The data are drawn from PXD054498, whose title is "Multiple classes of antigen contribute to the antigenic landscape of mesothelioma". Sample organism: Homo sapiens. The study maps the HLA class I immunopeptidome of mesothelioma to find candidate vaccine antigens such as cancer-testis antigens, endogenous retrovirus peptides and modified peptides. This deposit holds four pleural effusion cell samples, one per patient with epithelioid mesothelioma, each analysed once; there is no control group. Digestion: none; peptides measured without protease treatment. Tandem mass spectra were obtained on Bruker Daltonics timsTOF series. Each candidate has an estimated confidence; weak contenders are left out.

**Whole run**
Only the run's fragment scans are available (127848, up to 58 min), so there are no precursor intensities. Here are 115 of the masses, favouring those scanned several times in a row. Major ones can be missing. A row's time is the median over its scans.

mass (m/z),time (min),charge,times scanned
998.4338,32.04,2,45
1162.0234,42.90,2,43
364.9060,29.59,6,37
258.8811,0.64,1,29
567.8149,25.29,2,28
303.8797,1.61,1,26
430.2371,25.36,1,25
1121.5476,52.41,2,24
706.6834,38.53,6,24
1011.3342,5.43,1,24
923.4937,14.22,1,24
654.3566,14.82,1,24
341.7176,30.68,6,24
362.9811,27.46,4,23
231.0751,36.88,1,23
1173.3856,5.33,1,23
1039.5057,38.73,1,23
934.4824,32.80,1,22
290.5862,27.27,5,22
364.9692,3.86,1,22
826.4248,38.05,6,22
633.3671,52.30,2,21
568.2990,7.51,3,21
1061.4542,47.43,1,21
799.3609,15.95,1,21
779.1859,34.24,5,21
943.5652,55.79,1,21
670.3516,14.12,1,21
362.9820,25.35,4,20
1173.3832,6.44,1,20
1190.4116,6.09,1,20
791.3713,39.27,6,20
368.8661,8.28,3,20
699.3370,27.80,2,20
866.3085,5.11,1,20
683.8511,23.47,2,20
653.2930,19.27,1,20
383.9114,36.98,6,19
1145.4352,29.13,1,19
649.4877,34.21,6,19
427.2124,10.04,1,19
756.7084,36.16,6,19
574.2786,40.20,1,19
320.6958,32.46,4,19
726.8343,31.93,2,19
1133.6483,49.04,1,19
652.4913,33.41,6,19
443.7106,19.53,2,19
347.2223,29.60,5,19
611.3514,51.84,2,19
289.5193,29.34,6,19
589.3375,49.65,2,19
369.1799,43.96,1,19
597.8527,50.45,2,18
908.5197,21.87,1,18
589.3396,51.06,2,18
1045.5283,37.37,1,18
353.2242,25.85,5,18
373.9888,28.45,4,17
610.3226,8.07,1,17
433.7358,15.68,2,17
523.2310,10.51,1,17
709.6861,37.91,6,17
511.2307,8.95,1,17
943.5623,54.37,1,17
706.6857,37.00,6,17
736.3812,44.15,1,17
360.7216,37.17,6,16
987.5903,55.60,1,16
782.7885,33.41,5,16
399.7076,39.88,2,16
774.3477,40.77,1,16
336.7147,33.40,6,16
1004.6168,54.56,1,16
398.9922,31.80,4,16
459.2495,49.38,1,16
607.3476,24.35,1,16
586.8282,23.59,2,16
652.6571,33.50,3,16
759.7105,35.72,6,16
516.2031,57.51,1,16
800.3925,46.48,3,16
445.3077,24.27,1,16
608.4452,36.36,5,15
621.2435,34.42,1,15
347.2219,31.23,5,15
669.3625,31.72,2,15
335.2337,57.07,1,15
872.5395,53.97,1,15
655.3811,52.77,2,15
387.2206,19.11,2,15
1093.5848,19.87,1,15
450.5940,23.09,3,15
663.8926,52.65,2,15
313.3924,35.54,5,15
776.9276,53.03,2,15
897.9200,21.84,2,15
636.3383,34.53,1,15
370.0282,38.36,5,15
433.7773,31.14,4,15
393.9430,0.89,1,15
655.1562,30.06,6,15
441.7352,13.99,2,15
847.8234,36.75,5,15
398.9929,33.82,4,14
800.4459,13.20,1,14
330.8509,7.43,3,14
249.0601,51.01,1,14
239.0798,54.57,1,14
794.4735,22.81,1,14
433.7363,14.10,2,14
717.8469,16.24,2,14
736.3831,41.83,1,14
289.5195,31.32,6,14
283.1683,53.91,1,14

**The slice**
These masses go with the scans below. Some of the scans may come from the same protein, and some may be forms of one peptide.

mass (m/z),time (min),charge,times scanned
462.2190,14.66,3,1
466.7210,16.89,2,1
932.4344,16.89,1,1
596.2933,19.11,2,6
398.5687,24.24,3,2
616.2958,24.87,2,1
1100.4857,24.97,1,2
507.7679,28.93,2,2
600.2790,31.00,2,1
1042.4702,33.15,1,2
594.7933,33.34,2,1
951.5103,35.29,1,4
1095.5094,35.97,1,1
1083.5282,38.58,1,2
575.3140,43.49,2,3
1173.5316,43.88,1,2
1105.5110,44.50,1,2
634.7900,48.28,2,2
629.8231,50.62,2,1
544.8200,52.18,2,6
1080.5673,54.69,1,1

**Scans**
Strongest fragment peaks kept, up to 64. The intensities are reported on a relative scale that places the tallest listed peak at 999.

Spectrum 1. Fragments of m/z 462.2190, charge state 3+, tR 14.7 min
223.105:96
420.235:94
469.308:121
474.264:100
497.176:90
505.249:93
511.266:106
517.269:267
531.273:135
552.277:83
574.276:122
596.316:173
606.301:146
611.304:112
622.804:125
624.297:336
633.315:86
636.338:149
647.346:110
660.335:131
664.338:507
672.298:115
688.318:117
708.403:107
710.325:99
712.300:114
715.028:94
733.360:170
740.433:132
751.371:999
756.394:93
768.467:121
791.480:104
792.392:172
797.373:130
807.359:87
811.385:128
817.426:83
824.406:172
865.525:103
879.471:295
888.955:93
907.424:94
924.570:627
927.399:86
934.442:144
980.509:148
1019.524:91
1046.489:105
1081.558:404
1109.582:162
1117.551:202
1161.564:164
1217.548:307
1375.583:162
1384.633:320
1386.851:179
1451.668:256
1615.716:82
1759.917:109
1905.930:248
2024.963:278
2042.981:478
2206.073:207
Peptide call: no reliable match

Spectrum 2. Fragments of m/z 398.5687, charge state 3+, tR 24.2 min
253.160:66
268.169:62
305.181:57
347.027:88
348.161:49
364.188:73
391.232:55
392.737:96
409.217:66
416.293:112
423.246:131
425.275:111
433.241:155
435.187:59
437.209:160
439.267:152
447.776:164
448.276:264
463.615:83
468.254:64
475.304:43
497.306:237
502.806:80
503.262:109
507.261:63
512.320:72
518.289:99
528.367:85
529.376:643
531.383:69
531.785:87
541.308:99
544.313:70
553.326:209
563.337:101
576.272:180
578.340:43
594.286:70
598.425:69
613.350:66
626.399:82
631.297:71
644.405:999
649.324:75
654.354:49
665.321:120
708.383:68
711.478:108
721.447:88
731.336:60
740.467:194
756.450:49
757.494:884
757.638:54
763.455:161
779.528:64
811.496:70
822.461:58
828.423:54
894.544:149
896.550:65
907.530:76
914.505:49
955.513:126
Peptide call: AEVHIDIRKL
Probability: 99%
Other candidates: none found
Matched peaks:
253.160:66 = n/a
268.169:62 = n/a
305.181:57 = n/a
347.027:88 = n/a
348.161:49 = n/a
364.188:73 = n/a
391.232:55 = n/a
392.737:96 = n/a
409.217:66 = a4
416.293:112 = y3
423.246:131 = n/a
425.275:111 = n/a
433.241:155 = n/a
435.187:59 = n/a
437.209:160 = b4
439.267:152 = y7-NH3^2
447.776:164 = y7^2
448.276:264 = n/a
463.615:83 = n/a
468.254:64 = n/a
475.304:43 = n/a
497.306:237 = y8^2
502.806:80 = n/a
503.262:109 = n/a
507.261:63 = n/a
512.320:72 = n/a
518.289:99 = n/a
528.367:85 = n/a
529.376:643 = y4
531.383:69 = n/a
531.785:87 = n/a
541.308:99 = n/a
544.313:70 = n/a
553.326:209 = y9-NH3^2
563.337:101 = n/a
576.272:180 = n/a
578.340:43 = n/a
594.286:70 = n/a
598.425:69 = n/a
613.350:66 = n/a
626.399:82 = y5-H2O
631.297:71 = n/a
644.405:999 = y5
649.324:75 = n/a
654.354:49 = n/a
665.321:120 = b6
708.383:68 = n/a
711.478:108 = n/a
721.447:88 = n/a
731.336:60 = n/a
740.467:194 = y6-NH3
756.450:49 = n/a
757.494:884 = y6
757.638:54 = n/a
763.455:161 = n/a
779.528:64 = n/a
811.496:70 = n/a
822.461:58 = n/a
828.423:54 = n/a
894.544:149 = y7
896.550:65 = n/a
907.530:76 = n/a
914.505:49 = n/a
955.513:126 = n/a

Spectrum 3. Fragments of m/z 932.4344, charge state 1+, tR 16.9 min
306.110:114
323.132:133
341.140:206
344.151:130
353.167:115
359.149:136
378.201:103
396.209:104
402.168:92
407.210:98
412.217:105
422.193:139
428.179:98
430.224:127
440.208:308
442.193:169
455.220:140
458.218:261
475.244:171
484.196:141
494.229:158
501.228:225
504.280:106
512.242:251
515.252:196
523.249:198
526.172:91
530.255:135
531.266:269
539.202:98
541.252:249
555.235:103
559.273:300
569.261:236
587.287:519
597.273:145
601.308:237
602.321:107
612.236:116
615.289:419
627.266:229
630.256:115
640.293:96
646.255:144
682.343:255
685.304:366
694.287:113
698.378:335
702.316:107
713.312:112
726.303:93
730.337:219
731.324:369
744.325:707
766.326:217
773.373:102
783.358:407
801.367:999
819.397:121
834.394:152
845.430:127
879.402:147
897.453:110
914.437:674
Peptide call: SYIGGHEGL
Probability: 99%
Other candidates: none found
Matched peaks:
306.110:114 = n/a
323.132:133 = n/a
341.140:206 = n/a
344.151:130 = n/a
353.167:115 = n/a
359.149:136 = n/a
378.201:103 = n/a
396.209:104 = n/a
402.168:92 = n/a
407.210:98 = n/a
412.217:105 = n/a
422.193:139 = n/a
428.179:98 = n/a
430.224:127 = n/a
440.208:308 = n/a
442.193:169 = n/a
455.220:140 = y4
458.218:261 = n/a
475.244:171 = n/a
484.196:141 = n/a
494.229:158 = y5-H2O
501.228:225 = n/a
504.280:106 = n/a
512.242:251 = y5
515.252:196 = n/a
523.249:198 = n/a
526.172:91 = n/a
530.255:135 = n/a
531.266:269 = n/a
539.202:98 = n/a
541.252:249 = n/a
555.235:103 = n/a
559.273:300 = n/a
569.261:236 = y6
587.287:519 = a6
597.273:145 = b6-H2O
601.308:237 = n/a
602.321:107 = n/a
612.236:116 = n/a
615.289:419 = b6
627.266:229 = n/a
630.256:115 = n/a
640.293:96 = n/a
646.255:144 = n/a
682.343:255 = y7
685.304:366 = n/a
694.287:113 = n/a
698.378:335 = n/a
702.316:107 = n/a
713.312:112 = n/a
726.303:93 = b7-H2O
730.337:219 = n/a
731.324:369 = n/a
744.325:707 = b7
766.326:217 = n/a
773.373:102 = n/a
783.358:407 = n/a
801.367:999 = b8
819.397:121 = n/a
834.394:152 = n/a
845.430:127 = y8
879.402:147 = n/a
897.453:110 = n/a
914.437:674 = precursor-H2O
Likely co-fragmented peptide: SPSSVTGNAL, 1+, precursor 932.46. Ions: b4 359.149, b5 458.218, y5 475.244, b6 559.273, b8 730.337

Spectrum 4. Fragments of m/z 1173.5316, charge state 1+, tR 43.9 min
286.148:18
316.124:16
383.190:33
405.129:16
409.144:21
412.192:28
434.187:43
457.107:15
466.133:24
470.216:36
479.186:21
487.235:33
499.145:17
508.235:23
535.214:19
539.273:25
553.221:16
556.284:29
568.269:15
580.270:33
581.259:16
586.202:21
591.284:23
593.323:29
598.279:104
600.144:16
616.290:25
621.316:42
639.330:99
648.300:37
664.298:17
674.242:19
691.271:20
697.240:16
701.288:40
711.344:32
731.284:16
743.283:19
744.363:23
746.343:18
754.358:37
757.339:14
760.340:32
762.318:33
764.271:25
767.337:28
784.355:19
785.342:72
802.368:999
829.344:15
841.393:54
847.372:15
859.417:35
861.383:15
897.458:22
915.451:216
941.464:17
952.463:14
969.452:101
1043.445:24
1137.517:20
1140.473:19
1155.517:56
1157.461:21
Peptide call: EELPGLDSQW
Probability: 99%
Other candidates: none found
Matched peaks:
286.148:18 = n/a
316.124:16 = n/a
383.190:33 = internal PGLD
405.129:16 = n/a
409.144:21 = n/a
412.192:28 = n/a
434.187:43 = n/a
457.107:15 = n/a
466.133:24 = n/a
470.216:36 = internal PGLDS
479.186:21 = n/a
487.235:33 = n/a
499.145:17 = n/a
508.235:23 = b5-H2O
535.214:19 = y4
539.273:25 = n/a
553.221:16 = n/a
556.284:29 = n/a
568.269:15 = n/a
580.270:33 = n/a
581.259:16 = n/a
586.202:21 = n/a
591.284:23 = n/a
593.323:29 = n/a
598.279:104 = internal PGLDSQ
600.144:16 = n/a
616.290:25 = n/a
621.316:42 = b6-H2O
639.330:99 = b6
648.300:37 = y5
664.298:17 = n/a
674.242:19 = n/a
691.271:20 = n/a
697.240:16 = n/a
701.288:40 = n/a
711.344:32 = n/a
731.284:16 = n/a
743.283:19 = n/a
744.363:23 = n/a
746.343:18 = n/a
754.358:37 = b7
757.339:14 = n/a
760.340:32 = n/a
762.318:33 = n/a
764.271:25 = n/a
767.337:28 = n/a
784.355:19 = y7-H2O
785.342:72 = y7-NH3
802.368:999 = y7
829.344:15 = n/a
841.393:54 = b8
847.372:15 = n/a
859.417:35 = n/a
861.383:15 = n/a
897.458:22 = y8-H2O
915.451:216 = y8
941.464:17 = a9
952.463:14 = n/a
969.452:101 = b9
1043.445:24 = n/a
1137.517:20 = n/a
1140.473:19 = n/a
1155.517:56 = precursor-H2O
1157.461:21 = n/a

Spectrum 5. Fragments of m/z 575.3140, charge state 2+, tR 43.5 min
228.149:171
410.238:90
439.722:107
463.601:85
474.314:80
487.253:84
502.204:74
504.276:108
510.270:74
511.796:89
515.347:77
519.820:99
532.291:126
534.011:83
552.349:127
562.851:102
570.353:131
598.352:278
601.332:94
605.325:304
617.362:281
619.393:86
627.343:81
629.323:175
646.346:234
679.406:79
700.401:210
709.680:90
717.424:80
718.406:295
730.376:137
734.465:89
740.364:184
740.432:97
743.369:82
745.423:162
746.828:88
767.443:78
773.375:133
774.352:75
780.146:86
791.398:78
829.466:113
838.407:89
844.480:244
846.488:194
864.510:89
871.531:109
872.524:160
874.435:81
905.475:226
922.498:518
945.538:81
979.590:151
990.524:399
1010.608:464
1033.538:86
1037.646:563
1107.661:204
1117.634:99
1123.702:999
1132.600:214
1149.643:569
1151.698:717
Peptide call: VQLKEFVTW
Probability: 90%
Other candidates: none found
Matched peaks:
228.149:171 = n/a
410.238:90 = n/a
439.722:107 = n/a
463.601:85 = n/a
474.314:80 = n/a
487.253:84 = n/a
502.204:74 = n/a
504.276:108 = n/a
510.270:74 = n/a
511.796:89 = n/a
515.347:77 = n/a
519.820:99 = n/a
532.291:126 = n/a
534.011:83 = n/a
552.349:127 = n/a
562.851:102 = n/a
570.353:131 = a5
598.352:278 = b5
601.332:94 = n/a
605.325:304 = n/a
617.362:281 = n/a
619.393:86 = n/a
627.343:81 = n/a
629.323:175 = n/a
646.346:234 = n/a
679.406:79 = n/a
700.401:210 = n/a
709.680:90 = n/a
717.424:80 = a6
718.406:295 = n/a
730.376:137 = n/a
734.465:89 = n/a
740.364:184 = n/a
740.432:97 = n/a
743.369:82 = n/a
745.423:162 = b6
746.828:88 = n/a
767.443:78 = n/a
773.375:133 = n/a
774.352:75 = n/a
780.146:86 = n/a
791.398:78 = y6-H2O
829.466:113 = n/a
838.407:89 = n/a
844.480:244 = b7
846.488:194 = n/a
864.510:89 = n/a
871.531:109 = n/a
872.524:160 = n/a
874.435:81 = n/a
905.475:226 = y7-NH3
922.498:518 = y7
945.538:81 = b8
979.590:151 = n/a
990.524:399 = n/a
1010.608:464 = n/a
1033.538:86 = y8-NH3
1037.646:563 = n/a
1107.661:204 = n/a
1117.634:99 = n/a
1123.702:999 = n/a
1132.600:214 = n/a
1149.643:569 = n/a
1151.698:717 = n/a

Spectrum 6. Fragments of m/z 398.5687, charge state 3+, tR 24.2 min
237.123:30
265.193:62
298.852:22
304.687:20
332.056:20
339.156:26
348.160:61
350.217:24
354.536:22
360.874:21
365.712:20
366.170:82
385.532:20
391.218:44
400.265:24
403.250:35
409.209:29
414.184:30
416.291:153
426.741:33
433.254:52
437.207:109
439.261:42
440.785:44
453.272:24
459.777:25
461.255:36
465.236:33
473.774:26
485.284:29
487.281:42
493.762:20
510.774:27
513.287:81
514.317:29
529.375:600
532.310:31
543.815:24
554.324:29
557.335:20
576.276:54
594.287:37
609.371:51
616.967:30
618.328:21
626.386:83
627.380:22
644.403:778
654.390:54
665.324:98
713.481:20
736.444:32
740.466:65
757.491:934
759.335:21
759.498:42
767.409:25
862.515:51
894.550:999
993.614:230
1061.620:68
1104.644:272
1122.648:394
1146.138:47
The same precursor as scan 2 and at about the same time. Shared peaks include that scan's b4, b6, y3, y4, y5, y6 and y7.
Peptide call: AEVHIDIRKL
Probability: 99%
Other candidates: none found
Matched peaks:
237.123:30 = n/a
265.193:62 = y4^2
298.852:22 = y7^3
304.687:20 = n/a
332.056:20 = n/a
339.156:26 = n/a
348.160:61 = internal EVH-H2O
350.217:24 = internal VHI
354.536:22 = n/a
360.874:21 = n/a
365.712:20 = n/a
366.170:82 = internal EVH
385.532:20 = n/a
391.218:44 = n/a
400.265:24 = n/a
403.250:35 = n/a
409.209:29 = n/a
414.184:30 = n/a
416.291:153 = y3
426.741:33 = n/a
433.254:52 = n/a
437.207:109 = b4
439.261:42 = y7-NH3^2
440.785:44 = n/a
453.272:24 = n/a
459.777:25 = n/a
461.255:36 = n/a
465.236:33 = internal VHID
473.774:26 = n/a
485.284:29 = n/a
487.281:42 = n/a
493.762:20 = n/a
510.774:27 = n/a
513.287:81 = n/a
514.317:29 = n/a
529.375:600 = y4
532.310:31 = n/a
543.815:24 = n/a
554.324:29 = n/a
557.335:20 = n/a
576.276:54 = n/a
594.287:37 = n/a
609.371:51 = n/a
616.967:30 = n/a
618.328:21 = n/a
626.386:83 = y5-H2O
627.380:22 = y5-NH3
644.403:778 = y5
654.390:54 = n/a
665.324:98 = b6
713.481:20 = n/a
736.444:32 = n/a
740.466:65 = y6-NH3
757.491:934 = y6
759.335:21 = n/a
759.498:42 = n/a
767.409:25 = n/a
862.515:51 = n/a
894.550:999 = y7
993.614:230 = y8
1061.620:68 = n/a
1104.644:272 = y9-H2O
1122.648:394 = y9
1146.138:47 = n/a

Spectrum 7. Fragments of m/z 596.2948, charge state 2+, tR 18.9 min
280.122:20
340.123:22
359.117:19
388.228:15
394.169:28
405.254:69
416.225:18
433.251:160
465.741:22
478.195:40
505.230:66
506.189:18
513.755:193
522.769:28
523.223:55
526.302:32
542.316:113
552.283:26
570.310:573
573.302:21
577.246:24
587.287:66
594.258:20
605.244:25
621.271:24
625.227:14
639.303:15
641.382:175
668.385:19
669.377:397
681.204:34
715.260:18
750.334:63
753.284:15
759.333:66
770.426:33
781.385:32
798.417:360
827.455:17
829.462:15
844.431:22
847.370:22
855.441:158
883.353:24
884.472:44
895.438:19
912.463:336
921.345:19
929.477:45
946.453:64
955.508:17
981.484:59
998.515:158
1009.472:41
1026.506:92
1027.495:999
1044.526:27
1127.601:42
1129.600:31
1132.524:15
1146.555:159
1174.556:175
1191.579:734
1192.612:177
Peptide call: RYLHVEGGNF
Probability: 99%
Other candidates: none found
Matched peaks:
280.122:20 = y2
340.123:22 = n/a
359.117:19 = n/a
388.228:15 = n/a
394.169:28 = y4
405.254:69 = a3
416.225:18 = b3-NH3
433.251:160 = b3
465.741:22 = n/a
478.195:40 = n/a
505.230:66 = n/a
506.189:18 = y5-NH3
513.755:193 = b9^2
522.769:28 = n/a
523.223:55 = n/a
526.302:32 = n/a
542.316:113 = a4
552.283:26 = n/a
570.310:573 = b4
573.302:21 = n/a
577.246:24 = n/a
587.287:66 = precursor-H2O^2
594.258:20 = n/a
605.244:25 = y6-NH3
621.271:24 = n/a
625.227:14 = n/a
639.303:15 = n/a
641.382:175 = a5
668.385:19 = n/a
669.377:397 = b5
681.204:34 = n/a
715.260:18 = n/a
750.334:63 = n/a
753.284:15 = n/a
759.333:66 = y7
770.426:33 = a6
781.385:32 = b6-NH3
798.417:360 = b6
827.455:17 = a7
829.462:15 = n/a
844.431:22 = n/a
847.370:22 = n/a
855.441:158 = b7
883.353:24 = n/a
884.472:44 = a8
895.438:19 = b8-NH3
912.463:336 = b8
921.345:19 = n/a
929.477:45 = n/a
946.453:64 = n/a
955.508:17 = n/a
981.484:59 = n/a
998.515:158 = a9
1009.472:41 = b9-NH3
1026.506:92 = b9
1027.495:999 = n/a
1044.526:27 = n/a
1127.601:42 = n/a
1129.600:31 = n/a
1132.524:15 = n/a
1146.555:159 = n/a
1174.556:175 = n/a
1191.579:734 = precursor
1192.612:177 = n/a

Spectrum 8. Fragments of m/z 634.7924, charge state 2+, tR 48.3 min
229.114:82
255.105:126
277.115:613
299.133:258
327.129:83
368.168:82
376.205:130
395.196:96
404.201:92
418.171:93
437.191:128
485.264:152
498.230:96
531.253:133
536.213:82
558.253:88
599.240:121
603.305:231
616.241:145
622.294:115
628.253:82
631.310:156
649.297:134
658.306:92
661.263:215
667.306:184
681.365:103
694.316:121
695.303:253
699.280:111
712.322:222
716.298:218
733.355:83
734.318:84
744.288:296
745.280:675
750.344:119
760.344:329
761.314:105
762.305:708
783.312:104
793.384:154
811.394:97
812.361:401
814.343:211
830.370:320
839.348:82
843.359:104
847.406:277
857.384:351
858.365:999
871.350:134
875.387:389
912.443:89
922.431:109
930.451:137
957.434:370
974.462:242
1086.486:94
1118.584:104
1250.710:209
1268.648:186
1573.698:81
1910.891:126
Peptide call: YYYGNTLVEF
Probability: 99%
Other candidates: none found
Matched peaks:
229.114:82 = internal VE
255.105:126 = n/a
277.115:613 = y2-H2O
299.133:258 = a2
327.129:83 = b2
368.168:82 = n/a
376.205:130 = n/a
395.196:96 = n/a
404.201:92 = n/a
418.171:93 = n/a
437.191:128 = n/a
485.264:152 = n/a
498.230:96 = n/a
531.253:133 = n/a
536.213:82 = n/a
558.253:88 = n/a
599.240:121 = n/a
603.305:231 = n/a
616.241:145 = n/a
622.294:115 = n/a
628.253:82 = n/a
631.310:156 = n/a
649.297:134 = n/a
658.306:92 = n/a
661.263:215 = b5
667.306:184 = n/a
681.365:103 = n/a
694.316:121 = n/a
695.303:253 = n/a
699.280:111 = n/a
712.322:222 = n/a
716.298:218 = n/a
733.355:83 = n/a
734.318:84 = a6
744.288:296 = b6-H2O
745.280:675 = b6-NH3
750.344:119 = n/a
760.344:329 = n/a
761.314:105 = n/a
762.305:708 = b6
783.312:104 = n/a
793.384:154 = n/a
811.394:97 = n/a
812.361:401 = n/a
814.343:211 = n/a
830.370:320 = n/a
839.348:82 = n/a
843.359:104 = n/a
847.406:277 = n/a
857.384:351 = b7-H2O
858.365:999 = b7-NH3
871.350:134 = n/a
875.387:389 = b7
912.443:89 = n/a
922.431:109 = n/a
930.451:137 = n/a
957.434:370 = b8-NH3
974.462:242 = b8
1086.486:94 = b9-NH3
1118.584:104 = n/a
1250.710:209 = n/a
1268.648:186 = n/a
1573.698:81 = n/a
1910.891:126 = n/a

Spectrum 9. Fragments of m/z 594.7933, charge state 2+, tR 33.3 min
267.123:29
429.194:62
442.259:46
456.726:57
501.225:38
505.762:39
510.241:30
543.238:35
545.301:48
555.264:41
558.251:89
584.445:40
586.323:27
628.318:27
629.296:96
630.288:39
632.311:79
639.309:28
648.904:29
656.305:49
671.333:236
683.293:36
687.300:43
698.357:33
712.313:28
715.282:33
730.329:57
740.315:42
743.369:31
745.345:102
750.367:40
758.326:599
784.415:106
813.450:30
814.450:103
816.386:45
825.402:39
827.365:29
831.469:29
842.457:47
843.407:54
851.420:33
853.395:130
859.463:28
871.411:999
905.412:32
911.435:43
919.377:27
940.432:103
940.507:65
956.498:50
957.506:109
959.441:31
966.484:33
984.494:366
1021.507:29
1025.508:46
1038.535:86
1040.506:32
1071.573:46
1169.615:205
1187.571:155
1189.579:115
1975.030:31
Peptide call: AEKGDGAELIW
Probability: 99%
Other candidates: none found
Matched peaks:
267.123:29 = n/a
429.194:62 = n/a
442.259:46 = n/a
456.726:57 = n/a
501.225:38 = b5
505.762:39 = n/a
510.241:30 = n/a
543.238:35 = n/a
545.301:48 = n/a
555.264:41 = n/a
558.251:89 = b6
584.445:40 = n/a
586.323:27 = n/a
628.318:27 = n/a
629.296:96 = b7
630.288:39 = n/a
632.311:79 = n/a
639.309:28 = n/a
648.904:29 = n/a
656.305:49 = n/a
671.333:236 = n/a
683.293:36 = n/a
687.300:43 = n/a
698.357:33 = n/a
712.313:28 = n/a
715.282:33 = n/a
730.329:57 = a8
740.315:42 = b8-H2O
743.369:31 = n/a
745.345:102 = n/a
750.367:40 = n/a
758.326:599 = b8
784.415:106 = n/a
813.450:30 = n/a
814.450:103 = n/a
816.386:45 = n/a
825.402:39 = n/a
827.365:29 = n/a
831.469:29 = n/a
842.457:47 = n/a
843.407:54 = a9
851.420:33 = n/a
853.395:130 = b9-H2O
859.463:28 = n/a
871.411:999 = b9
905.412:32 = n/a
911.435:43 = n/a
919.377:27 = n/a
940.432:103 = n/a
940.507:65 = n/a
956.498:50 = a10
957.506:109 = n/a
959.441:31 = n/a
966.484:33 = b10-H2O
984.494:366 = b10
1021.507:29 = n/a
1025.508:46 = n/a
1038.535:86 = n/a
1040.506:32 = n/a
1071.573:46 = n/a
1169.615:205 = n/a
1187.571:155 = n/a
1189.579:115 = n/a
1975.030:31 = n/a

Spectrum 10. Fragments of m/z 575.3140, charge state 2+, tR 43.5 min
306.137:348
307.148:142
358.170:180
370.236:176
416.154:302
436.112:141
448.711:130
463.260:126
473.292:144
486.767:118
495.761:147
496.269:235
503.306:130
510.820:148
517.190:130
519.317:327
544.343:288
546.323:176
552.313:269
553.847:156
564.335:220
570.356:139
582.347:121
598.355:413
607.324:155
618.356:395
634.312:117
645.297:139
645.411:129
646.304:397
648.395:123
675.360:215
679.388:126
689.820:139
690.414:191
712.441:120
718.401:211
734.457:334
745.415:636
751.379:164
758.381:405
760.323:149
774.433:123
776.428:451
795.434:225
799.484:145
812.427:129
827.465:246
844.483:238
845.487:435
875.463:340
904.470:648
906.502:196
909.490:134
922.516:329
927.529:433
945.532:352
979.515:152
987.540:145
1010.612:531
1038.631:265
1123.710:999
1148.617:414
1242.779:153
The same precursor as scan 5 and at about the same time. Shared peaks include that scan's b5, b6, b7, b8 and y7.
Peptide call: VQLKEFVTW
Probability: 99%
Other candidates: none found
Matched peaks:
306.137:348 = y2
307.148:142 = n/a
358.170:180 = n/a
370.236:176 = internal QLK
416.154:302 = n/a
436.112:141 = n/a
448.711:130 = n/a
463.260:126 = n/a
473.292:144 = b8^2
486.767:118 = n/a
495.761:147 = n/a
496.269:235 = n/a
503.306:130 = n/a
510.820:148 = n/a
517.190:130 = n/a
519.317:327 = n/a
544.343:288 = n/a
546.323:176 = n/a
552.313:269 = n/a
553.847:156 = n/a
564.335:220 = n/a
570.356:139 = a5
582.347:121 = n/a
598.355:413 = b5
607.324:155 = n/a
618.356:395 = n/a
634.312:117 = n/a
645.297:139 = n/a
645.411:129 = n/a
646.304:397 = n/a
648.395:123 = n/a
675.360:215 = n/a
679.388:126 = n/a
689.820:139 = n/a
690.414:191 = n/a
712.441:120 = n/a
718.401:211 = n/a
734.457:334 = n/a
745.415:636 = b6
751.379:164 = n/a
758.381:405 = n/a
760.323:149 = n/a
774.433:123 = n/a
776.428:451 = n/a
795.434:225 = n/a
799.484:145 = n/a
812.427:129 = n/a
827.465:246 = b7-NH3
844.483:238 = b7
845.487:435 = n/a
875.463:340 = n/a
904.470:648 = y7-H2O
906.502:196 = n/a
909.490:134 = n/a
922.516:329 = y7
927.529:433 = b8-H2O
945.532:352 = b8
979.515:152 = n/a
987.540:145 = n/a
1010.612:531 = n/a
1038.631:265 = n/a
1123.710:999 = n/a
1148.617:414 = n/a
1242.779:153 = n/a

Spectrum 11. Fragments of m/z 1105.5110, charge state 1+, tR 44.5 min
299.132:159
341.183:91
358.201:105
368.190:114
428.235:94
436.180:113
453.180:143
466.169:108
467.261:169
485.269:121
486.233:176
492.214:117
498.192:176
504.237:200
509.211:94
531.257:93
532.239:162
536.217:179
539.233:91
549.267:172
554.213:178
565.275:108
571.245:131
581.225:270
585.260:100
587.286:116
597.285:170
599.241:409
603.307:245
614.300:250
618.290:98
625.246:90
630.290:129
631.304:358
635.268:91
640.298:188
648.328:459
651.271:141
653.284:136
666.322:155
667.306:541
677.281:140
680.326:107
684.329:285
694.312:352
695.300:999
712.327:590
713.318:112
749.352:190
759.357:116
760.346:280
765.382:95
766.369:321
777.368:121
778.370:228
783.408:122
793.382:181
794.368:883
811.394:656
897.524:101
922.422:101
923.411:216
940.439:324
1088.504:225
Compared with scan 8, this peptide measures about 163.07 Da lighter. Moved by the same mass: that scan's b5 to 498.192 (b4 here), b6 to 599.241 (b5 here), b7 to 712.327 (b6 here), b8 to 811.394 (b7 here).
Peptide call: YYGNTLVEF
Probability: 99%
Other candidates: none found
Matched peaks:
299.132:159 = a2
341.183:91 = n/a
358.201:105 = n/a
368.190:114 = n/a
428.235:94 = n/a
436.180:113 = internal YGNT
453.180:143 = n/a
466.169:108 = n/a
467.261:169 = n/a
485.269:121 = n/a
486.233:176 = n/a
492.214:117 = n/a
498.192:176 = b4
504.237:200 = n/a
509.211:94 = n/a
531.257:93 = n/a
532.239:162 = n/a
536.217:179 = n/a
539.233:91 = n/a
549.267:172 = n/a
554.213:178 = n/a
565.275:108 = n/a
571.245:131 = a5
581.225:270 = b5-H2O
585.260:100 = n/a
587.286:116 = n/a
597.285:170 = n/a
599.241:409 = b5
603.307:245 = n/a
614.300:250 = n/a
618.290:98 = n/a
625.246:90 = n/a
630.290:129 = n/a
631.304:358 = n/a
635.268:91 = n/a
640.298:188 = n/a
648.328:459 = n/a
651.271:141 = n/a
653.284:136 = n/a
666.322:155 = n/a
667.306:541 = n/a
677.281:140 = n/a
680.326:107 = n/a
684.329:285 = a6
694.312:352 = b6-H2O
695.300:999 = b6-NH3
712.327:590 = b6
713.318:112 = b6 13C
749.352:190 = n/a
759.357:116 = n/a
760.346:280 = n/a
765.382:95 = n/a
766.369:321 = n/a
777.368:121 = n/a
778.370:228 = n/a
783.408:122 = a7
793.382:181 = b7-H2O
794.368:883 = b7-NH3
811.394:656 = b7
897.524:101 = n/a
922.422:101 = b8-H2O
923.411:216 = b8-NH3
940.439:324 = b8
1088.504:225 = precursor-NH3

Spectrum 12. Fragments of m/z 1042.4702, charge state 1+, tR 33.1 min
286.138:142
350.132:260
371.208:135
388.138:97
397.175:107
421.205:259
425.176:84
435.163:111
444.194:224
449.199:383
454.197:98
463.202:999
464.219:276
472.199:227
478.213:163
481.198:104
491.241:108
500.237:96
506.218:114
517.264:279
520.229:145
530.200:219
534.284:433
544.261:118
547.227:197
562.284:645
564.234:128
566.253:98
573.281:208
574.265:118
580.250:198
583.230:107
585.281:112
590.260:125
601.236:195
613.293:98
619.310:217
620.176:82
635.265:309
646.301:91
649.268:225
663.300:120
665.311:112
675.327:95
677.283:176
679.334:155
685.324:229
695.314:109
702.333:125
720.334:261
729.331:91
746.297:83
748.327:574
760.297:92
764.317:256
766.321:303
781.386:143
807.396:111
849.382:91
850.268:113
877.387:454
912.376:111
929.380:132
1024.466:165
Peptide call: IYADVGEEF
Probability: 99%
Other candidates: none found
Matched peaks:
286.138:142 = internal ADV
350.132:260 = internal YAD
371.208:135 = n/a
388.138:97 = n/a
397.175:107 = n/a
421.205:259 = n/a
425.176:84 = n/a
435.163:111 = n/a
444.194:224 = n/a
449.199:383 = internal YADV
454.197:98 = n/a
463.202:999 = b4
464.219:276 = n/a
472.199:227 = n/a
478.213:163 = n/a
481.198:104 = y4
491.241:108 = n/a
500.237:96 = n/a
506.218:114 = n/a
517.264:279 = n/a
520.229:145 = n/a
530.200:219 = n/a
534.284:433 = a5
544.261:118 = b5-H2O
547.227:197 = n/a
562.284:645 = b5
564.234:128 = n/a
566.253:98 = n/a
573.281:208 = n/a
574.265:118 = n/a
580.250:198 = y5
583.230:107 = n/a
585.281:112 = n/a
590.260:125 = n/a
601.236:195 = n/a
613.293:98 = n/a
619.310:217 = b6
620.176:82 = n/a
635.265:309 = n/a
646.301:91 = n/a
649.268:225 = n/a
663.300:120 = n/a
665.311:112 = n/a
675.327:95 = n/a
677.283:176 = y6-H2O
679.334:155 = n/a
685.324:229 = n/a
695.314:109 = y6
702.333:125 = n/a
720.334:261 = n/a
729.331:91 = n/a
746.297:83 = n/a
748.327:574 = b7
760.297:92 = n/a
764.317:256 = n/a
766.321:303 = y7
781.386:143 = n/a
807.396:111 = n/a
849.382:91 = a8
850.268:113 = n/a
877.387:454 = b8
912.376:111 = n/a
929.380:132 = y8
1024.466:165 = precursor-H2O

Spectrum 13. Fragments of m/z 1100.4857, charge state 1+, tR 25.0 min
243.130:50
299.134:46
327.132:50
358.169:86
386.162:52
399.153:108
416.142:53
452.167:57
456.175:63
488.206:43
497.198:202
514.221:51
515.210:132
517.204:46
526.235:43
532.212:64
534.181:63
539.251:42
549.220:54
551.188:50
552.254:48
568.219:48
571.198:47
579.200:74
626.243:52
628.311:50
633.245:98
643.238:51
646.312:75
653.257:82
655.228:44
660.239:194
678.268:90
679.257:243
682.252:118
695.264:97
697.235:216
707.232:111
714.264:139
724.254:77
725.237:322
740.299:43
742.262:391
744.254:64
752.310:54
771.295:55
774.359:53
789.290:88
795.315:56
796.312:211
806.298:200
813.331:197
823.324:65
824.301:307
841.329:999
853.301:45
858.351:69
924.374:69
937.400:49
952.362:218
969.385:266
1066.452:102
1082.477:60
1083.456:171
Peptide call: YYEDGNVQL
Probability: 99%
Other candidates: none found
Matched peaks:
243.130:50 = n/a
299.134:46 = a2
327.132:50 = b2
358.169:86 = n/a
386.162:52 = internal DGNV
399.153:108 = n/a
416.142:53 = internal EDGN
452.167:57 = n/a
456.175:63 = b3
488.206:43 = n/a
497.198:202 = n/a
514.221:51 = n/a
515.210:132 = n/a
517.204:46 = n/a
526.235:43 = n/a
532.212:64 = n/a
534.181:63 = n/a
539.251:42 = n/a
549.220:54 = n/a
551.188:50 = n/a
552.254:48 = n/a
568.219:48 = n/a
571.198:47 = b4
579.200:74 = n/a
626.243:52 = n/a
628.311:50 = n/a
633.245:98 = n/a
643.238:51 = n/a
646.312:75 = n/a
653.257:82 = n/a
655.228:44 = n/a
660.239:194 = n/a
678.268:90 = n/a
679.257:243 = n/a
682.252:118 = n/a
695.264:97 = n/a
697.235:216 = n/a
707.232:111 = n/a
714.264:139 = a6
724.254:77 = b6-H2O
725.237:322 = b6-NH3
740.299:43 = n/a
742.262:391 = b6
744.254:64 = n/a
752.310:54 = n/a
771.295:55 = n/a
774.359:53 = y7
789.290:88 = n/a
795.315:56 = n/a
796.312:211 = n/a
806.298:200 = n/a
813.331:197 = a7
823.324:65 = b7-H2O
824.301:307 = b7-NH3
841.329:999 = b7
853.301:45 = n/a
858.351:69 = n/a
924.374:69 = n/a
937.400:49 = n/a
952.362:218 = b8-NH3
969.385:266 = b8
1066.452:102 = n/a
1082.477:60 = precursor-H2O
1083.456:171 = precursor-NH3

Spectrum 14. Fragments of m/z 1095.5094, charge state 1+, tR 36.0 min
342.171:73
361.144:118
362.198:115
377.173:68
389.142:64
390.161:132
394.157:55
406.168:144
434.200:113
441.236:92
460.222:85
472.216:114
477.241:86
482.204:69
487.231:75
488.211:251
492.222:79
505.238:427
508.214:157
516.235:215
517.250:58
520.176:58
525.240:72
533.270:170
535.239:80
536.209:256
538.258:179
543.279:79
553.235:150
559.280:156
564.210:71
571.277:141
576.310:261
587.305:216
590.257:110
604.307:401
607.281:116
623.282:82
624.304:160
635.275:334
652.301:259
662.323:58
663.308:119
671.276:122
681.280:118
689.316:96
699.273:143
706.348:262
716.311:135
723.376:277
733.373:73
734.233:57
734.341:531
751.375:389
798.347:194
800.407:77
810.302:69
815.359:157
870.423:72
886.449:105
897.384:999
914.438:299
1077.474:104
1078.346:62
Peptide call: VVYNGAFYY
Probability: 99%
Other candidates: none found
Matched peaks:
342.171:73 = n/a
361.144:118 = n/a
362.198:115 = b3
377.173:68 = n/a
389.142:64 = n/a
390.161:132 = n/a
394.157:55 = n/a
406.168:144 = internal YNGA
434.200:113 = internal VYNG
441.236:92 = n/a
460.222:85 = n/a
472.216:114 = n/a
477.241:86 = n/a
482.204:69 = n/a
487.231:75 = n/a
488.211:251 = n/a
492.222:79 = y3
505.238:427 = n/a
508.214:157 = n/a
516.235:215 = b5-NH3
517.250:58 = n/a
520.176:58 = n/a
525.240:72 = n/a
533.270:170 = b5
535.239:80 = n/a
536.209:256 = n/a
538.258:179 = n/a
543.279:79 = n/a
553.235:150 = n/a
559.280:156 = n/a
564.210:71 = n/a
571.277:141 = n/a
576.310:261 = a6
587.305:216 = n/a
590.257:110 = n/a
604.307:401 = b6
607.281:116 = n/a
623.282:82 = n/a
624.304:160 = n/a
635.275:334 = n/a
652.301:259 = n/a
662.323:58 = n/a
663.308:119 = n/a
671.276:122 = n/a
681.280:118 = n/a
689.316:96 = n/a
699.273:143 = n/a
706.348:262 = n/a
716.311:135 = n/a
723.376:277 = a7
733.373:73 = b7-H2O
734.233:57 = n/a
734.341:531 = n/a
751.375:389 = b7
798.347:194 = n/a
800.407:77 = n/a
810.302:69 = n/a
815.359:157 = n/a
870.423:72 = n/a
886.449:105 = a8
897.384:999 = y7
914.438:299 = b8
1077.474:104 = precursor-H2O
1078.346:62 = n/a

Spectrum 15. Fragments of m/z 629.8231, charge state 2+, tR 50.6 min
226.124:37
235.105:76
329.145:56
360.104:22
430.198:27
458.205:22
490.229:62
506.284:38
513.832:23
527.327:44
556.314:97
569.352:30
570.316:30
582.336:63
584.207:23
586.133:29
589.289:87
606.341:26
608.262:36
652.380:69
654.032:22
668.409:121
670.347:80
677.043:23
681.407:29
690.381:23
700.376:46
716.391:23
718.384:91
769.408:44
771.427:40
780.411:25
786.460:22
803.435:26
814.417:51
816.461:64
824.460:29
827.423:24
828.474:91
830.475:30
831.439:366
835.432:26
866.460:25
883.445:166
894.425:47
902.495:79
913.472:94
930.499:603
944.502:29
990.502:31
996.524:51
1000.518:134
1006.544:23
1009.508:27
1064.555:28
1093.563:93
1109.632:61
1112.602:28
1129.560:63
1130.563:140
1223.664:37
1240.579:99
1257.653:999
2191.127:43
Peptide call: DFLNVKNVYF
Probability: 99%
Other candidates: none found
Matched peaks:
226.124:37 = n/a
235.105:76 = a2
329.145:56 = y2
360.104:22 = n/a
430.198:27 = n/a
458.205:22 = n/a
490.229:62 = b4
506.284:38 = n/a
513.832:23 = n/a
527.327:44 = n/a
556.314:97 = n/a
569.352:30 = n/a
570.316:30 = n/a
582.336:63 = n/a
584.207:23 = n/a
586.133:29 = n/a
589.289:87 = b5
606.341:26 = n/a
608.262:36 = n/a
652.380:69 = n/a
654.032:22 = n/a
668.409:121 = n/a
670.347:80 = y5
677.043:23 = n/a
681.407:29 = n/a
690.381:23 = n/a
700.376:46 = b6-NH3
716.391:23 = n/a
718.384:91 = n/a
769.408:44 = y6
771.427:40 = n/a
780.411:25 = n/a
786.460:22 = n/a
803.435:26 = a7
814.417:51 = b7-NH3
816.461:64 = n/a
824.460:29 = n/a
827.423:24 = n/a
828.474:91 = n/a
830.475:30 = n/a
831.439:366 = b7
835.432:26 = n/a
866.460:25 = y7-NH3
883.445:166 = y7
894.425:47 = n/a
902.495:79 = a8
913.472:94 = b8-NH3
930.499:603 = b8
944.502:29 = n/a
990.502:31 = n/a
996.524:51 = y8
1000.518:134 = n/a
1006.544:23 = n/a
1009.508:27 = n/a
1064.555:28 = n/a
1093.563:93 = b9
1109.632:61 = n/a
1112.602:28 = n/a
1129.560:63 = n/a
1130.563:140 = n/a
1223.664:37 = n/a
1240.579:99 = n/a
1257.653:999 = n/a
2191.127:43 = n/a
Likely co-fragmented peptide: KEGDFVLRFF, 2+, precursor 629.33. Ions: y4 582.336, y5 681.407, y6 828.474, y8 1000.518, y9 1129.560

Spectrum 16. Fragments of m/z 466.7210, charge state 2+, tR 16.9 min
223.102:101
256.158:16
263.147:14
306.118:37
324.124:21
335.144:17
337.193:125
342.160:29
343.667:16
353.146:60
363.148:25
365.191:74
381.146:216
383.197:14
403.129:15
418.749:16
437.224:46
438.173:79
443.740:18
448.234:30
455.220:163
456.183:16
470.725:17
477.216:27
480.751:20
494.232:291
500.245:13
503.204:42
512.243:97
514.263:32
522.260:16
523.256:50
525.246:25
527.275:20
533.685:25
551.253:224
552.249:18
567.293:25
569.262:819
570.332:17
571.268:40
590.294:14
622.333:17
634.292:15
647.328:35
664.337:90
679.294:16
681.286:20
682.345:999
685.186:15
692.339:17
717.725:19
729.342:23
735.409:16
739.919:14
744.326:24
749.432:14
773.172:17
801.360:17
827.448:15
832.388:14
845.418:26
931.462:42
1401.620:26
Same neutral mass as scan 3, in a different charge state and at about the same time. Recurring here: scan 3's b7, b8, y4, y5, y6, y7 and y8.
Peptide call: SYIGGHEGL
Probability: 99%
Other candidates: none found
Matched peaks:
223.102:101 = a2
256.158:16 = n/a
263.147:14 = n/a
306.118:37 = internal GHE-H2O
324.124:21 = internal GHE
335.144:17 = n/a
337.193:125 = n/a
342.160:29 = n/a
343.667:16 = n/a
353.146:60 = n/a
363.148:25 = n/a
365.191:74 = internal IGGH
381.146:216 = internal GGHE
383.197:14 = n/a
403.129:15 = n/a
418.749:16 = n/a
437.224:46 = n/a
438.173:79 = n/a
443.740:18 = n/a
448.234:30 = n/a
455.220:163 = y4
456.183:16 = n/a
470.725:17 = n/a
477.216:27 = n/a
480.751:20 = n/a
494.232:291 = y5-H2O
500.245:13 = n/a
503.204:42 = n/a
512.243:97 = y5
514.263:32 = n/a
522.260:16 = n/a
523.256:50 = n/a
525.246:25 = n/a
527.275:20 = n/a
533.685:25 = n/a
551.253:224 = y6-H2O
552.249:18 = y6-H2O 13C
567.293:25 = n/a
569.262:819 = y6
570.332:17 = n/a
571.268:40 = n/a
590.294:14 = n/a
622.333:17 = n/a
634.292:15 = n/a
647.328:35 = n/a
664.337:90 = y7-H2O
679.294:16 = n/a
681.286:20 = n/a
682.345:999 = y7
685.186:15 = n/a
692.339:17 = n/a
717.725:19 = n/a
729.342:23 = n/a
735.409:16 = n/a
739.919:14 = n/a
744.326:24 = b7
749.432:14 = n/a
773.172:17 = n/a
801.360:17 = b8
827.448:15 = n/a
832.388:14 = n/a
845.418:26 = y8
931.462:42 = n/a
1401.620:26 = n/a

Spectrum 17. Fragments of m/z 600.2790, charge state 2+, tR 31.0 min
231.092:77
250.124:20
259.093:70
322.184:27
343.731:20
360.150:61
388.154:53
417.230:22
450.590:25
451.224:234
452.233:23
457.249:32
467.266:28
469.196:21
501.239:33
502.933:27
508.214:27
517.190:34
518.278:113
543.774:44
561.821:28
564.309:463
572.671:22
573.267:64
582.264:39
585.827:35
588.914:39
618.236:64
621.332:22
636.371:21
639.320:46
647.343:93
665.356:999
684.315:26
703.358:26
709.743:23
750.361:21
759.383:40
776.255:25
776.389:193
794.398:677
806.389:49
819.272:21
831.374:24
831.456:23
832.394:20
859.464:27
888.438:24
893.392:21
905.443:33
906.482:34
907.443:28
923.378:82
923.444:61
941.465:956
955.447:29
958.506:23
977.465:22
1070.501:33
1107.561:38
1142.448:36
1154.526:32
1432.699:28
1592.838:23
Peptide call: EEFETIERF
Probability: 99%
Other candidates: none found
Matched peaks:
231.092:77 = internal ET
250.124:20 = n/a
259.093:70 = b2
322.184:27 = y2
343.731:20 = n/a
360.150:61 = n/a
388.154:53 = n/a
417.230:22 = n/a
450.590:25 = n/a
451.224:234 = y3
452.233:23 = y3 13C
457.249:32 = n/a
467.266:28 = n/a
469.196:21 = n/a
501.239:33 = n/a
502.933:27 = n/a
508.214:27 = n/a
517.190:34 = b4-H2O
518.278:113 = n/a
543.774:44 = n/a
561.821:28 = n/a
564.309:463 = y4
572.671:22 = n/a
573.267:64 = n/a
582.264:39 = n/a
585.827:35 = n/a
588.914:39 = n/a
618.236:64 = b5-H2O
621.332:22 = n/a
636.371:21 = n/a
639.320:46 = n/a
647.343:93 = y5-H2O
665.356:999 = y5
684.315:26 = n/a
703.358:26 = n/a
709.743:23 = n/a
750.361:21 = n/a
759.383:40 = n/a
776.255:25 = n/a
776.389:193 = y6-H2O
794.398:677 = y6
806.389:49 = n/a
819.272:21 = n/a
831.374:24 = n/a
831.456:23 = n/a
832.394:20 = n/a
859.464:27 = n/a
888.438:24 = n/a
893.392:21 = n/a
905.443:33 = n/a
906.482:34 = n/a
907.443:28 = n/a
923.378:82 = n/a
923.444:61 = n/a
941.465:956 = y7
955.447:29 = n/a
958.506:23 = n/a
977.465:22 = n/a
1070.501:33 = y8
1107.561:38 = n/a
1142.448:36 = n/a
1154.526:32 = n/a
1432.699:28 = n/a
1592.838:23 = n/a

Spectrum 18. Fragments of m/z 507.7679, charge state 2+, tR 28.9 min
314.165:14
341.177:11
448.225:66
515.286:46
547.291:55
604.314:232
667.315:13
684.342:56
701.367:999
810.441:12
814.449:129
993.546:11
Peptide call: LRYNGPPPT
Probability: 80%
Other candidates: other - 20%
Matched peaks:
314.165:14 = y3
341.177:11 = n/a
448.225:66 = b8^2
515.286:46 = n/a
547.291:55 = b4
604.314:232 = b5
667.315:13 = n/a
684.342:56 = b6-NH3
701.367:999 = b6
810.441:12 = n/a
814.449:129 = n/a
993.546:11 = n/a

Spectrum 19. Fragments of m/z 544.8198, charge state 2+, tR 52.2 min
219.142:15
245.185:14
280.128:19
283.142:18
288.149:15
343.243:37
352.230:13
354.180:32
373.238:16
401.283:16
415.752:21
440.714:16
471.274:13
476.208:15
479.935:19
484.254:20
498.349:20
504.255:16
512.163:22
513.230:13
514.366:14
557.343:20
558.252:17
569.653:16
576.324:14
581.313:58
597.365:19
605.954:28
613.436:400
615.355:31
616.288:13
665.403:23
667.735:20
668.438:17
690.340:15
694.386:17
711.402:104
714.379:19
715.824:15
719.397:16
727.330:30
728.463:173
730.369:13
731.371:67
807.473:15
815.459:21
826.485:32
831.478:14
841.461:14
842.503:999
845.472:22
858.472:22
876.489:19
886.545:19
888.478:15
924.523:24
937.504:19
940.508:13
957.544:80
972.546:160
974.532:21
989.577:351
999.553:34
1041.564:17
Peptide call: VFNDVRLLL
Probability: 99%
Other candidates: none found
Matched peaks:
219.142:15 = n/a
245.185:14 = y2
280.128:19 = n/a
283.142:18 = n/a
288.149:15 = n/a
343.243:37 = n/a
352.230:13 = n/a
354.180:32 = n/a
373.238:16 = n/a
401.283:16 = n/a
415.752:21 = n/a
440.714:16 = n/a
471.274:13 = n/a
476.208:15 = b4
479.935:19 = n/a
484.254:20 = n/a
498.349:20 = n/a
504.255:16 = n/a
512.163:22 = n/a
513.230:13 = n/a
514.366:14 = y4
557.343:20 = n/a
558.252:17 = b5-NH3
569.653:16 = n/a
576.324:14 = n/a
581.313:58 = n/a
597.365:19 = n/a
605.954:28 = n/a
613.436:400 = y5
615.355:31 = n/a
616.288:13 = n/a
665.403:23 = n/a
667.735:20 = n/a
668.438:17 = n/a
690.340:15 = n/a
694.386:17 = n/a
711.402:104 = n/a
714.379:19 = n/a
715.824:15 = n/a
719.397:16 = n/a
727.330:30 = n/a
728.463:173 = y6
730.369:13 = n/a
731.371:67 = b6
807.473:15 = n/a
815.459:21 = n/a
826.485:32 = n/a
831.478:14 = n/a
841.461:14 = n/a
842.503:999 = y7
845.472:22 = n/a
858.472:22 = n/a
876.489:19 = n/a
886.545:19 = n/a
888.478:15 = n/a
924.523:24 = n/a
937.504:19 = n/a
940.508:13 = b8-NH3
957.544:80 = b8
972.546:160 = y8-NH3
974.532:21 = n/a
989.577:351 = y8
999.553:34 = n/a
1041.564:17 = n/a

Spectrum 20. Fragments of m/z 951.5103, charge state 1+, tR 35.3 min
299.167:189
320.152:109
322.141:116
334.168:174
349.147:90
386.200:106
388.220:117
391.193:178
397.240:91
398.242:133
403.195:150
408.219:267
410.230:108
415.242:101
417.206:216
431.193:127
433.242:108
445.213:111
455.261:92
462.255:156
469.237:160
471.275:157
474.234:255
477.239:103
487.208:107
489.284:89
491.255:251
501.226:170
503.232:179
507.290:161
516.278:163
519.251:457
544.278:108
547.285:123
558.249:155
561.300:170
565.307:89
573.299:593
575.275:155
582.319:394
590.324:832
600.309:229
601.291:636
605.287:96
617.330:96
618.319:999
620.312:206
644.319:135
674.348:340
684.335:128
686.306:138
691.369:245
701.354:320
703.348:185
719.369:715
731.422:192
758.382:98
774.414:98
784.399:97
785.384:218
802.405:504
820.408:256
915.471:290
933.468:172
Peptide call: GYLGQVTTI
Probability: 99%
Other candidates: none found
Matched peaks:
299.167:189 = internal LGQ
320.152:109 = n/a
322.141:116 = n/a
334.168:174 = b3
349.147:90 = n/a
386.200:106 = internal GQVT
388.220:117 = n/a
391.193:178 = b4
397.240:91 = n/a
398.242:133 = internal LGQV
403.195:150 = n/a
408.219:267 = n/a
410.230:108 = n/a
415.242:101 = n/a
417.206:216 = n/a
431.193:127 = n/a
433.242:108 = n/a
445.213:111 = n/a
455.261:92 = n/a
462.255:156 = n/a
469.237:160 = n/a
471.275:157 = n/a
474.234:255 = n/a
477.239:103 = n/a
487.208:107 = n/a
489.284:89 = n/a
491.255:251 = a5
501.226:170 = n/a
503.232:179 = n/a
507.290:161 = n/a
516.278:163 = n/a
519.251:457 = b5
544.278:108 = n/a
547.285:123 = n/a
558.249:155 = n/a
561.300:170 = n/a
565.307:89 = n/a
573.299:593 = n/a
575.275:155 = n/a
582.319:394 = n/a
590.324:832 = a6
600.309:229 = b6-H2O
601.291:636 = b6-NH3
605.287:96 = n/a
617.330:96 = n/a
618.319:999 = b6
620.312:206 = n/a
644.319:135 = n/a
674.348:340 = n/a
684.335:128 = n/a
686.306:138 = n/a
691.369:245 = a7
701.354:320 = b7-H2O
703.348:185 = n/a
719.369:715 = b7
731.422:192 = y7
758.382:98 = n/a
774.414:98 = n/a
784.399:97 = n/a
785.384:218 = n/a
802.405:504 = b8-H2O
820.408:256 = b8
915.471:290 = n/a
933.468:172 = n/a

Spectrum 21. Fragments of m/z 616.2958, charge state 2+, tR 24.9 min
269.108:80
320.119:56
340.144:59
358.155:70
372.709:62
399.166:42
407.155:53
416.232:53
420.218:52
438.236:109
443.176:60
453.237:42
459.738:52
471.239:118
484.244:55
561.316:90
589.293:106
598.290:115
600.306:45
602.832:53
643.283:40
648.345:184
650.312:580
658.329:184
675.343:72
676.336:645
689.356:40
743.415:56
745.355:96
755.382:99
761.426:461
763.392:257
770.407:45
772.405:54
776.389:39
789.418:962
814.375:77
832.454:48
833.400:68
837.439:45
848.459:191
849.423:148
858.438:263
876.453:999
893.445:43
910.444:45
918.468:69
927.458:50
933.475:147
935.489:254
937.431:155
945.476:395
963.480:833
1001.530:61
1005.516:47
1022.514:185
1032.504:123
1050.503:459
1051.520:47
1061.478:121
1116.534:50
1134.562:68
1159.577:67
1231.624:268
Peptide call: AVRDFSLSSSY
Probability: 99%
Other candidates: none found
Matched peaks:
269.108:80 = y2
320.119:56 = n/a
340.144:59 = n/a
358.155:70 = n/a
372.709:62 = n/a
399.166:42 = n/a
407.155:53 = n/a
416.232:53 = n/a
420.218:52 = n/a
438.236:109 = n/a
443.176:60 = y4
453.237:42 = n/a
459.738:52 = n/a
471.239:118 = n/a
484.244:55 = n/a
561.316:90 = a5
589.293:106 = b5
598.290:115 = n/a
600.306:45 = n/a
602.832:53 = n/a
643.283:40 = y6
648.345:184 = a6
650.312:580 = n/a
658.329:184 = b6-H2O
675.343:72 = n/a
676.336:645 = b6
689.356:40 = n/a
743.415:56 = n/a
745.355:96 = n/a
755.382:99 = n/a
761.426:461 = a7
763.392:257 = n/a
770.407:45 = n/a
772.405:54 = b7-NH3
776.389:39 = n/a
789.418:962 = b7
814.375:77 = n/a
832.454:48 = n/a
833.400:68 = n/a
837.439:45 = n/a
848.459:191 = a8
849.423:148 = n/a
858.438:263 = b8-H2O
876.453:999 = b8
893.445:43 = n/a
910.444:45 = n/a
918.468:69 = n/a
927.458:50 = n/a
933.475:147 = n/a
935.489:254 = a9
937.431:155 = n/a
945.476:395 = b9-H2O
963.480:833 = b9
1001.530:61 = n/a
1005.516:47 = n/a
1022.514:185 = a10
1032.504:123 = b10-H2O
1050.503:459 = b10
1051.520:47 = b10 13C
1061.478:121 = y9
1116.534:50 = n/a
1134.562:68 = n/a
1159.577:67 = n/a
1231.624:268 = n/a

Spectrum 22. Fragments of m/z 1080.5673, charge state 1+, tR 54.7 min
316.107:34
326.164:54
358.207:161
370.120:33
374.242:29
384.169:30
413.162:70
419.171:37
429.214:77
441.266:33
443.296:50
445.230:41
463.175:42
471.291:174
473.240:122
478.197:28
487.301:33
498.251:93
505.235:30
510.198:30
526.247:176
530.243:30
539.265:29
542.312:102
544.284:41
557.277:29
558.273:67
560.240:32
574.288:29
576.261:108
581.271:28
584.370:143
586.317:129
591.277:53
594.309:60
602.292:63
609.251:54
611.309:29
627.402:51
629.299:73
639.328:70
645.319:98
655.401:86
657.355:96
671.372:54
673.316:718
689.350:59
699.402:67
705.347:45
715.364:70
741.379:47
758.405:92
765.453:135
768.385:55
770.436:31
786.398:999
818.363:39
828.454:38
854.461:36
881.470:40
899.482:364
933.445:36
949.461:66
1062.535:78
Peptide call: AEDPLFILY
Probability: 90%
Other candidates: none found
Matched peaks:
316.107:34 = b3
326.164:54 = internal DPL
358.207:161 = internal PLF
370.120:33 = n/a
374.242:29 = internal LFI
384.169:30 = n/a
413.162:70 = b4
419.171:37 = n/a
429.214:77 = n/a
441.266:33 = n/a
443.296:50 = n/a
445.230:41 = n/a
463.175:42 = n/a
471.291:174 = internal PLFI
473.240:122 = internal DPLF
478.197:28 = n/a
487.301:33 = n/a
498.251:93 = a5
505.235:30 = n/a
510.198:30 = n/a
526.247:176 = b5
530.243:30 = n/a
539.265:29 = n/a
542.312:102 = n/a
544.284:41 = n/a
557.277:29 = n/a
558.273:67 = n/a
560.240:32 = n/a
574.288:29 = n/a
576.261:108 = n/a
581.271:28 = n/a
584.370:143 = internal PLFIL
586.317:129 = n/a
591.277:53 = n/a
594.309:60 = n/a
602.292:63 = n/a
609.251:54 = n/a
611.309:29 = n/a
627.402:51 = n/a
629.299:73 = n/a
639.328:70 = n/a
645.319:98 = a6
655.401:86 = n/a
657.355:96 = n/a
671.372:54 = n/a
673.316:718 = b6
689.350:59 = n/a
699.402:67 = n/a
705.347:45 = n/a
715.364:70 = n/a
741.379:47 = n/a
758.405:92 = a7
765.453:135 = y6
768.385:55 = b7-H2O
770.436:31 = n/a
786.398:999 = b7
818.363:39 = n/a
828.454:38 = n/a
854.461:36 = n/a
881.470:40 = b8-H2O
899.482:364 = b8
933.445:36 = n/a
949.461:66 = n/a
1062.535:78 = precursor-H2O

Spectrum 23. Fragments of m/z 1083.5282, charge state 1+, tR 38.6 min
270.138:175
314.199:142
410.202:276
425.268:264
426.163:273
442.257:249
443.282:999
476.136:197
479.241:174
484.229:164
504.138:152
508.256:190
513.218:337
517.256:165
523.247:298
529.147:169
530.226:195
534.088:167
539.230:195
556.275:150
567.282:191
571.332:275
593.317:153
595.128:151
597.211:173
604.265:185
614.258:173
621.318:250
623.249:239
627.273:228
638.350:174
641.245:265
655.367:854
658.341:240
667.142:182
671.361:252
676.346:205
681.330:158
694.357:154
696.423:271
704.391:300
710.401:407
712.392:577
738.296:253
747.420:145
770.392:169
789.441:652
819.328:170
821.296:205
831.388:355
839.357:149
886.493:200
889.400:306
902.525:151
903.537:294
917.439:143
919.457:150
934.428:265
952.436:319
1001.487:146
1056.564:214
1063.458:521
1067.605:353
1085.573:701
Peptide call: FYDSQPTLI
Probability: 99%
Other candidates: none found
Matched peaks:
270.138:175 = n/a
314.199:142 = n/a
410.202:276 = n/a
425.268:264 = y4-H2O
426.163:273 = b3
442.257:249 = n/a
443.282:999 = y4
476.136:197 = n/a
479.241:174 = n/a
484.229:164 = n/a
504.138:152 = n/a
508.256:190 = n/a
513.218:337 = b4
517.256:165 = n/a
523.247:298 = n/a
529.147:169 = n/a
530.226:195 = n/a
534.088:167 = n/a
539.230:195 = n/a
556.275:150 = n/a
567.282:191 = n/a
571.332:275 = y5
593.317:153 = n/a
595.128:151 = n/a
597.211:173 = n/a
604.265:185 = n/a
614.258:173 = n/a
621.318:250 = n/a
623.249:239 = b5-H2O
627.273:228 = n/a
638.350:174 = n/a
641.245:265 = b5
655.367:854 = n/a
658.341:240 = n/a
667.142:182 = n/a
671.361:252 = n/a
676.346:205 = n/a
681.330:158 = n/a
694.357:154 = n/a
696.423:271 = n/a
704.391:300 = n/a
710.401:407 = n/a
712.392:577 = n/a
738.296:253 = b6
747.420:145 = n/a
770.392:169 = n/a
789.441:652 = n/a
819.328:170 = n/a
821.296:205 = n/a
831.388:355 = n/a
839.357:149 = b7
886.493:200 = n/a
889.400:306 = n/a
902.525:151 = n/a
903.537:294 = n/a
917.439:143 = n/a
919.457:150 = y8-NH3
934.428:265 = b8-H2O
952.436:319 = b8
1001.487:146 = n/a
1056.564:214 = n/a
1063.458:521 = n/a
1067.605:353 = n/a
1085.573:701 = n/a

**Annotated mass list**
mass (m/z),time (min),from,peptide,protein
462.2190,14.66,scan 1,no label,-
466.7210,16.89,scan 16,SYIGGHEGL,CHD1
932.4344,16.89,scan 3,SYIGGHEGL,CHD1
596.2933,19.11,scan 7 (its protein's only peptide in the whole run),RYLHVEGGNF,RBPJ (rests on one peptide)
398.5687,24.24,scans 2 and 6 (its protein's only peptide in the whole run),AEVHIDIRKL,HUS1 (rests on one peptide)
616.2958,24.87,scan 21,AVRDFSLSSSY,TRPM2
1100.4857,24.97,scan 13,YYEDGNVQL,CAPZA1 (or a close relative)
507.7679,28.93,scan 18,LRYNGPPPT (uncertain),-
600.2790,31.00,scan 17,EEFETIERF,CHD1
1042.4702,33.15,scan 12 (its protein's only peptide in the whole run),IYADVGEEF,CPSF6 (rests on one peptide)
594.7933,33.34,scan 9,AEKGDGAELIW,UBA2
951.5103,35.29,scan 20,GYLGQVTTI,UBA2
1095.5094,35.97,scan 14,VVYNGAFYY,OLFML2B
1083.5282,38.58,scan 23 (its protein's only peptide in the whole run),FYDSQPTLI,ZMPSTE24 (rests on one peptide)
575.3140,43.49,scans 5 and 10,VQLKEFVTW,TRPM2
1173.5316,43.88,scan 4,EELPGLDSQW,USP11
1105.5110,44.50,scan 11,YYGNTLVEF,OLFML2B
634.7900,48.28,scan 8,YYYGNTLVEF,OLFML2B
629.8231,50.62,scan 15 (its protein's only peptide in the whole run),DFLNVKNVYF,DIPK2A (rests on one peptide)
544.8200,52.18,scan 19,VFNDVRLLL,CAPZA1 (or a close relative)
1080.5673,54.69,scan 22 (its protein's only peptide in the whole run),AEDPLFILY,ACSS2 (rests on one peptide)

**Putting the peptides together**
- Scans 3, 16 and 17: 2 peptides of Chromodomain-helicase-DNA-binding protein 1 (CHD1, O14646). These scans cover residues 269-277 and 471-479 of its 1710 residues.
- Scans 5, 10 and 21: 2 peptides of Transient receptor potential cation channel subfamily M member 2 (TRPM2, O94759). These scans cover residues 221-231 and 508-516 of its 1503 residues.
- Scans 8, 11 and 14: 3 peptides of Olfactomedin-like protein 2B (OLFML2B, Q68BL8). These scans cover residues 533-542 and 569-577 of its 750 residues.
- Scans 9 and 20: 2 peptides of SUMO-activating enzyme subunit 2 (UBA2, Q9UBT2). These scans cover residues 143-151 and 334-344 of its 640 residues.
- Scans 13 and 19: 2 peptides of F-actin-capping protein subunit alpha-1 (CAPZA1, P52907). These scans cover residues 32-40 and 198-206 of its 286 residues. Each could also come from a close relative.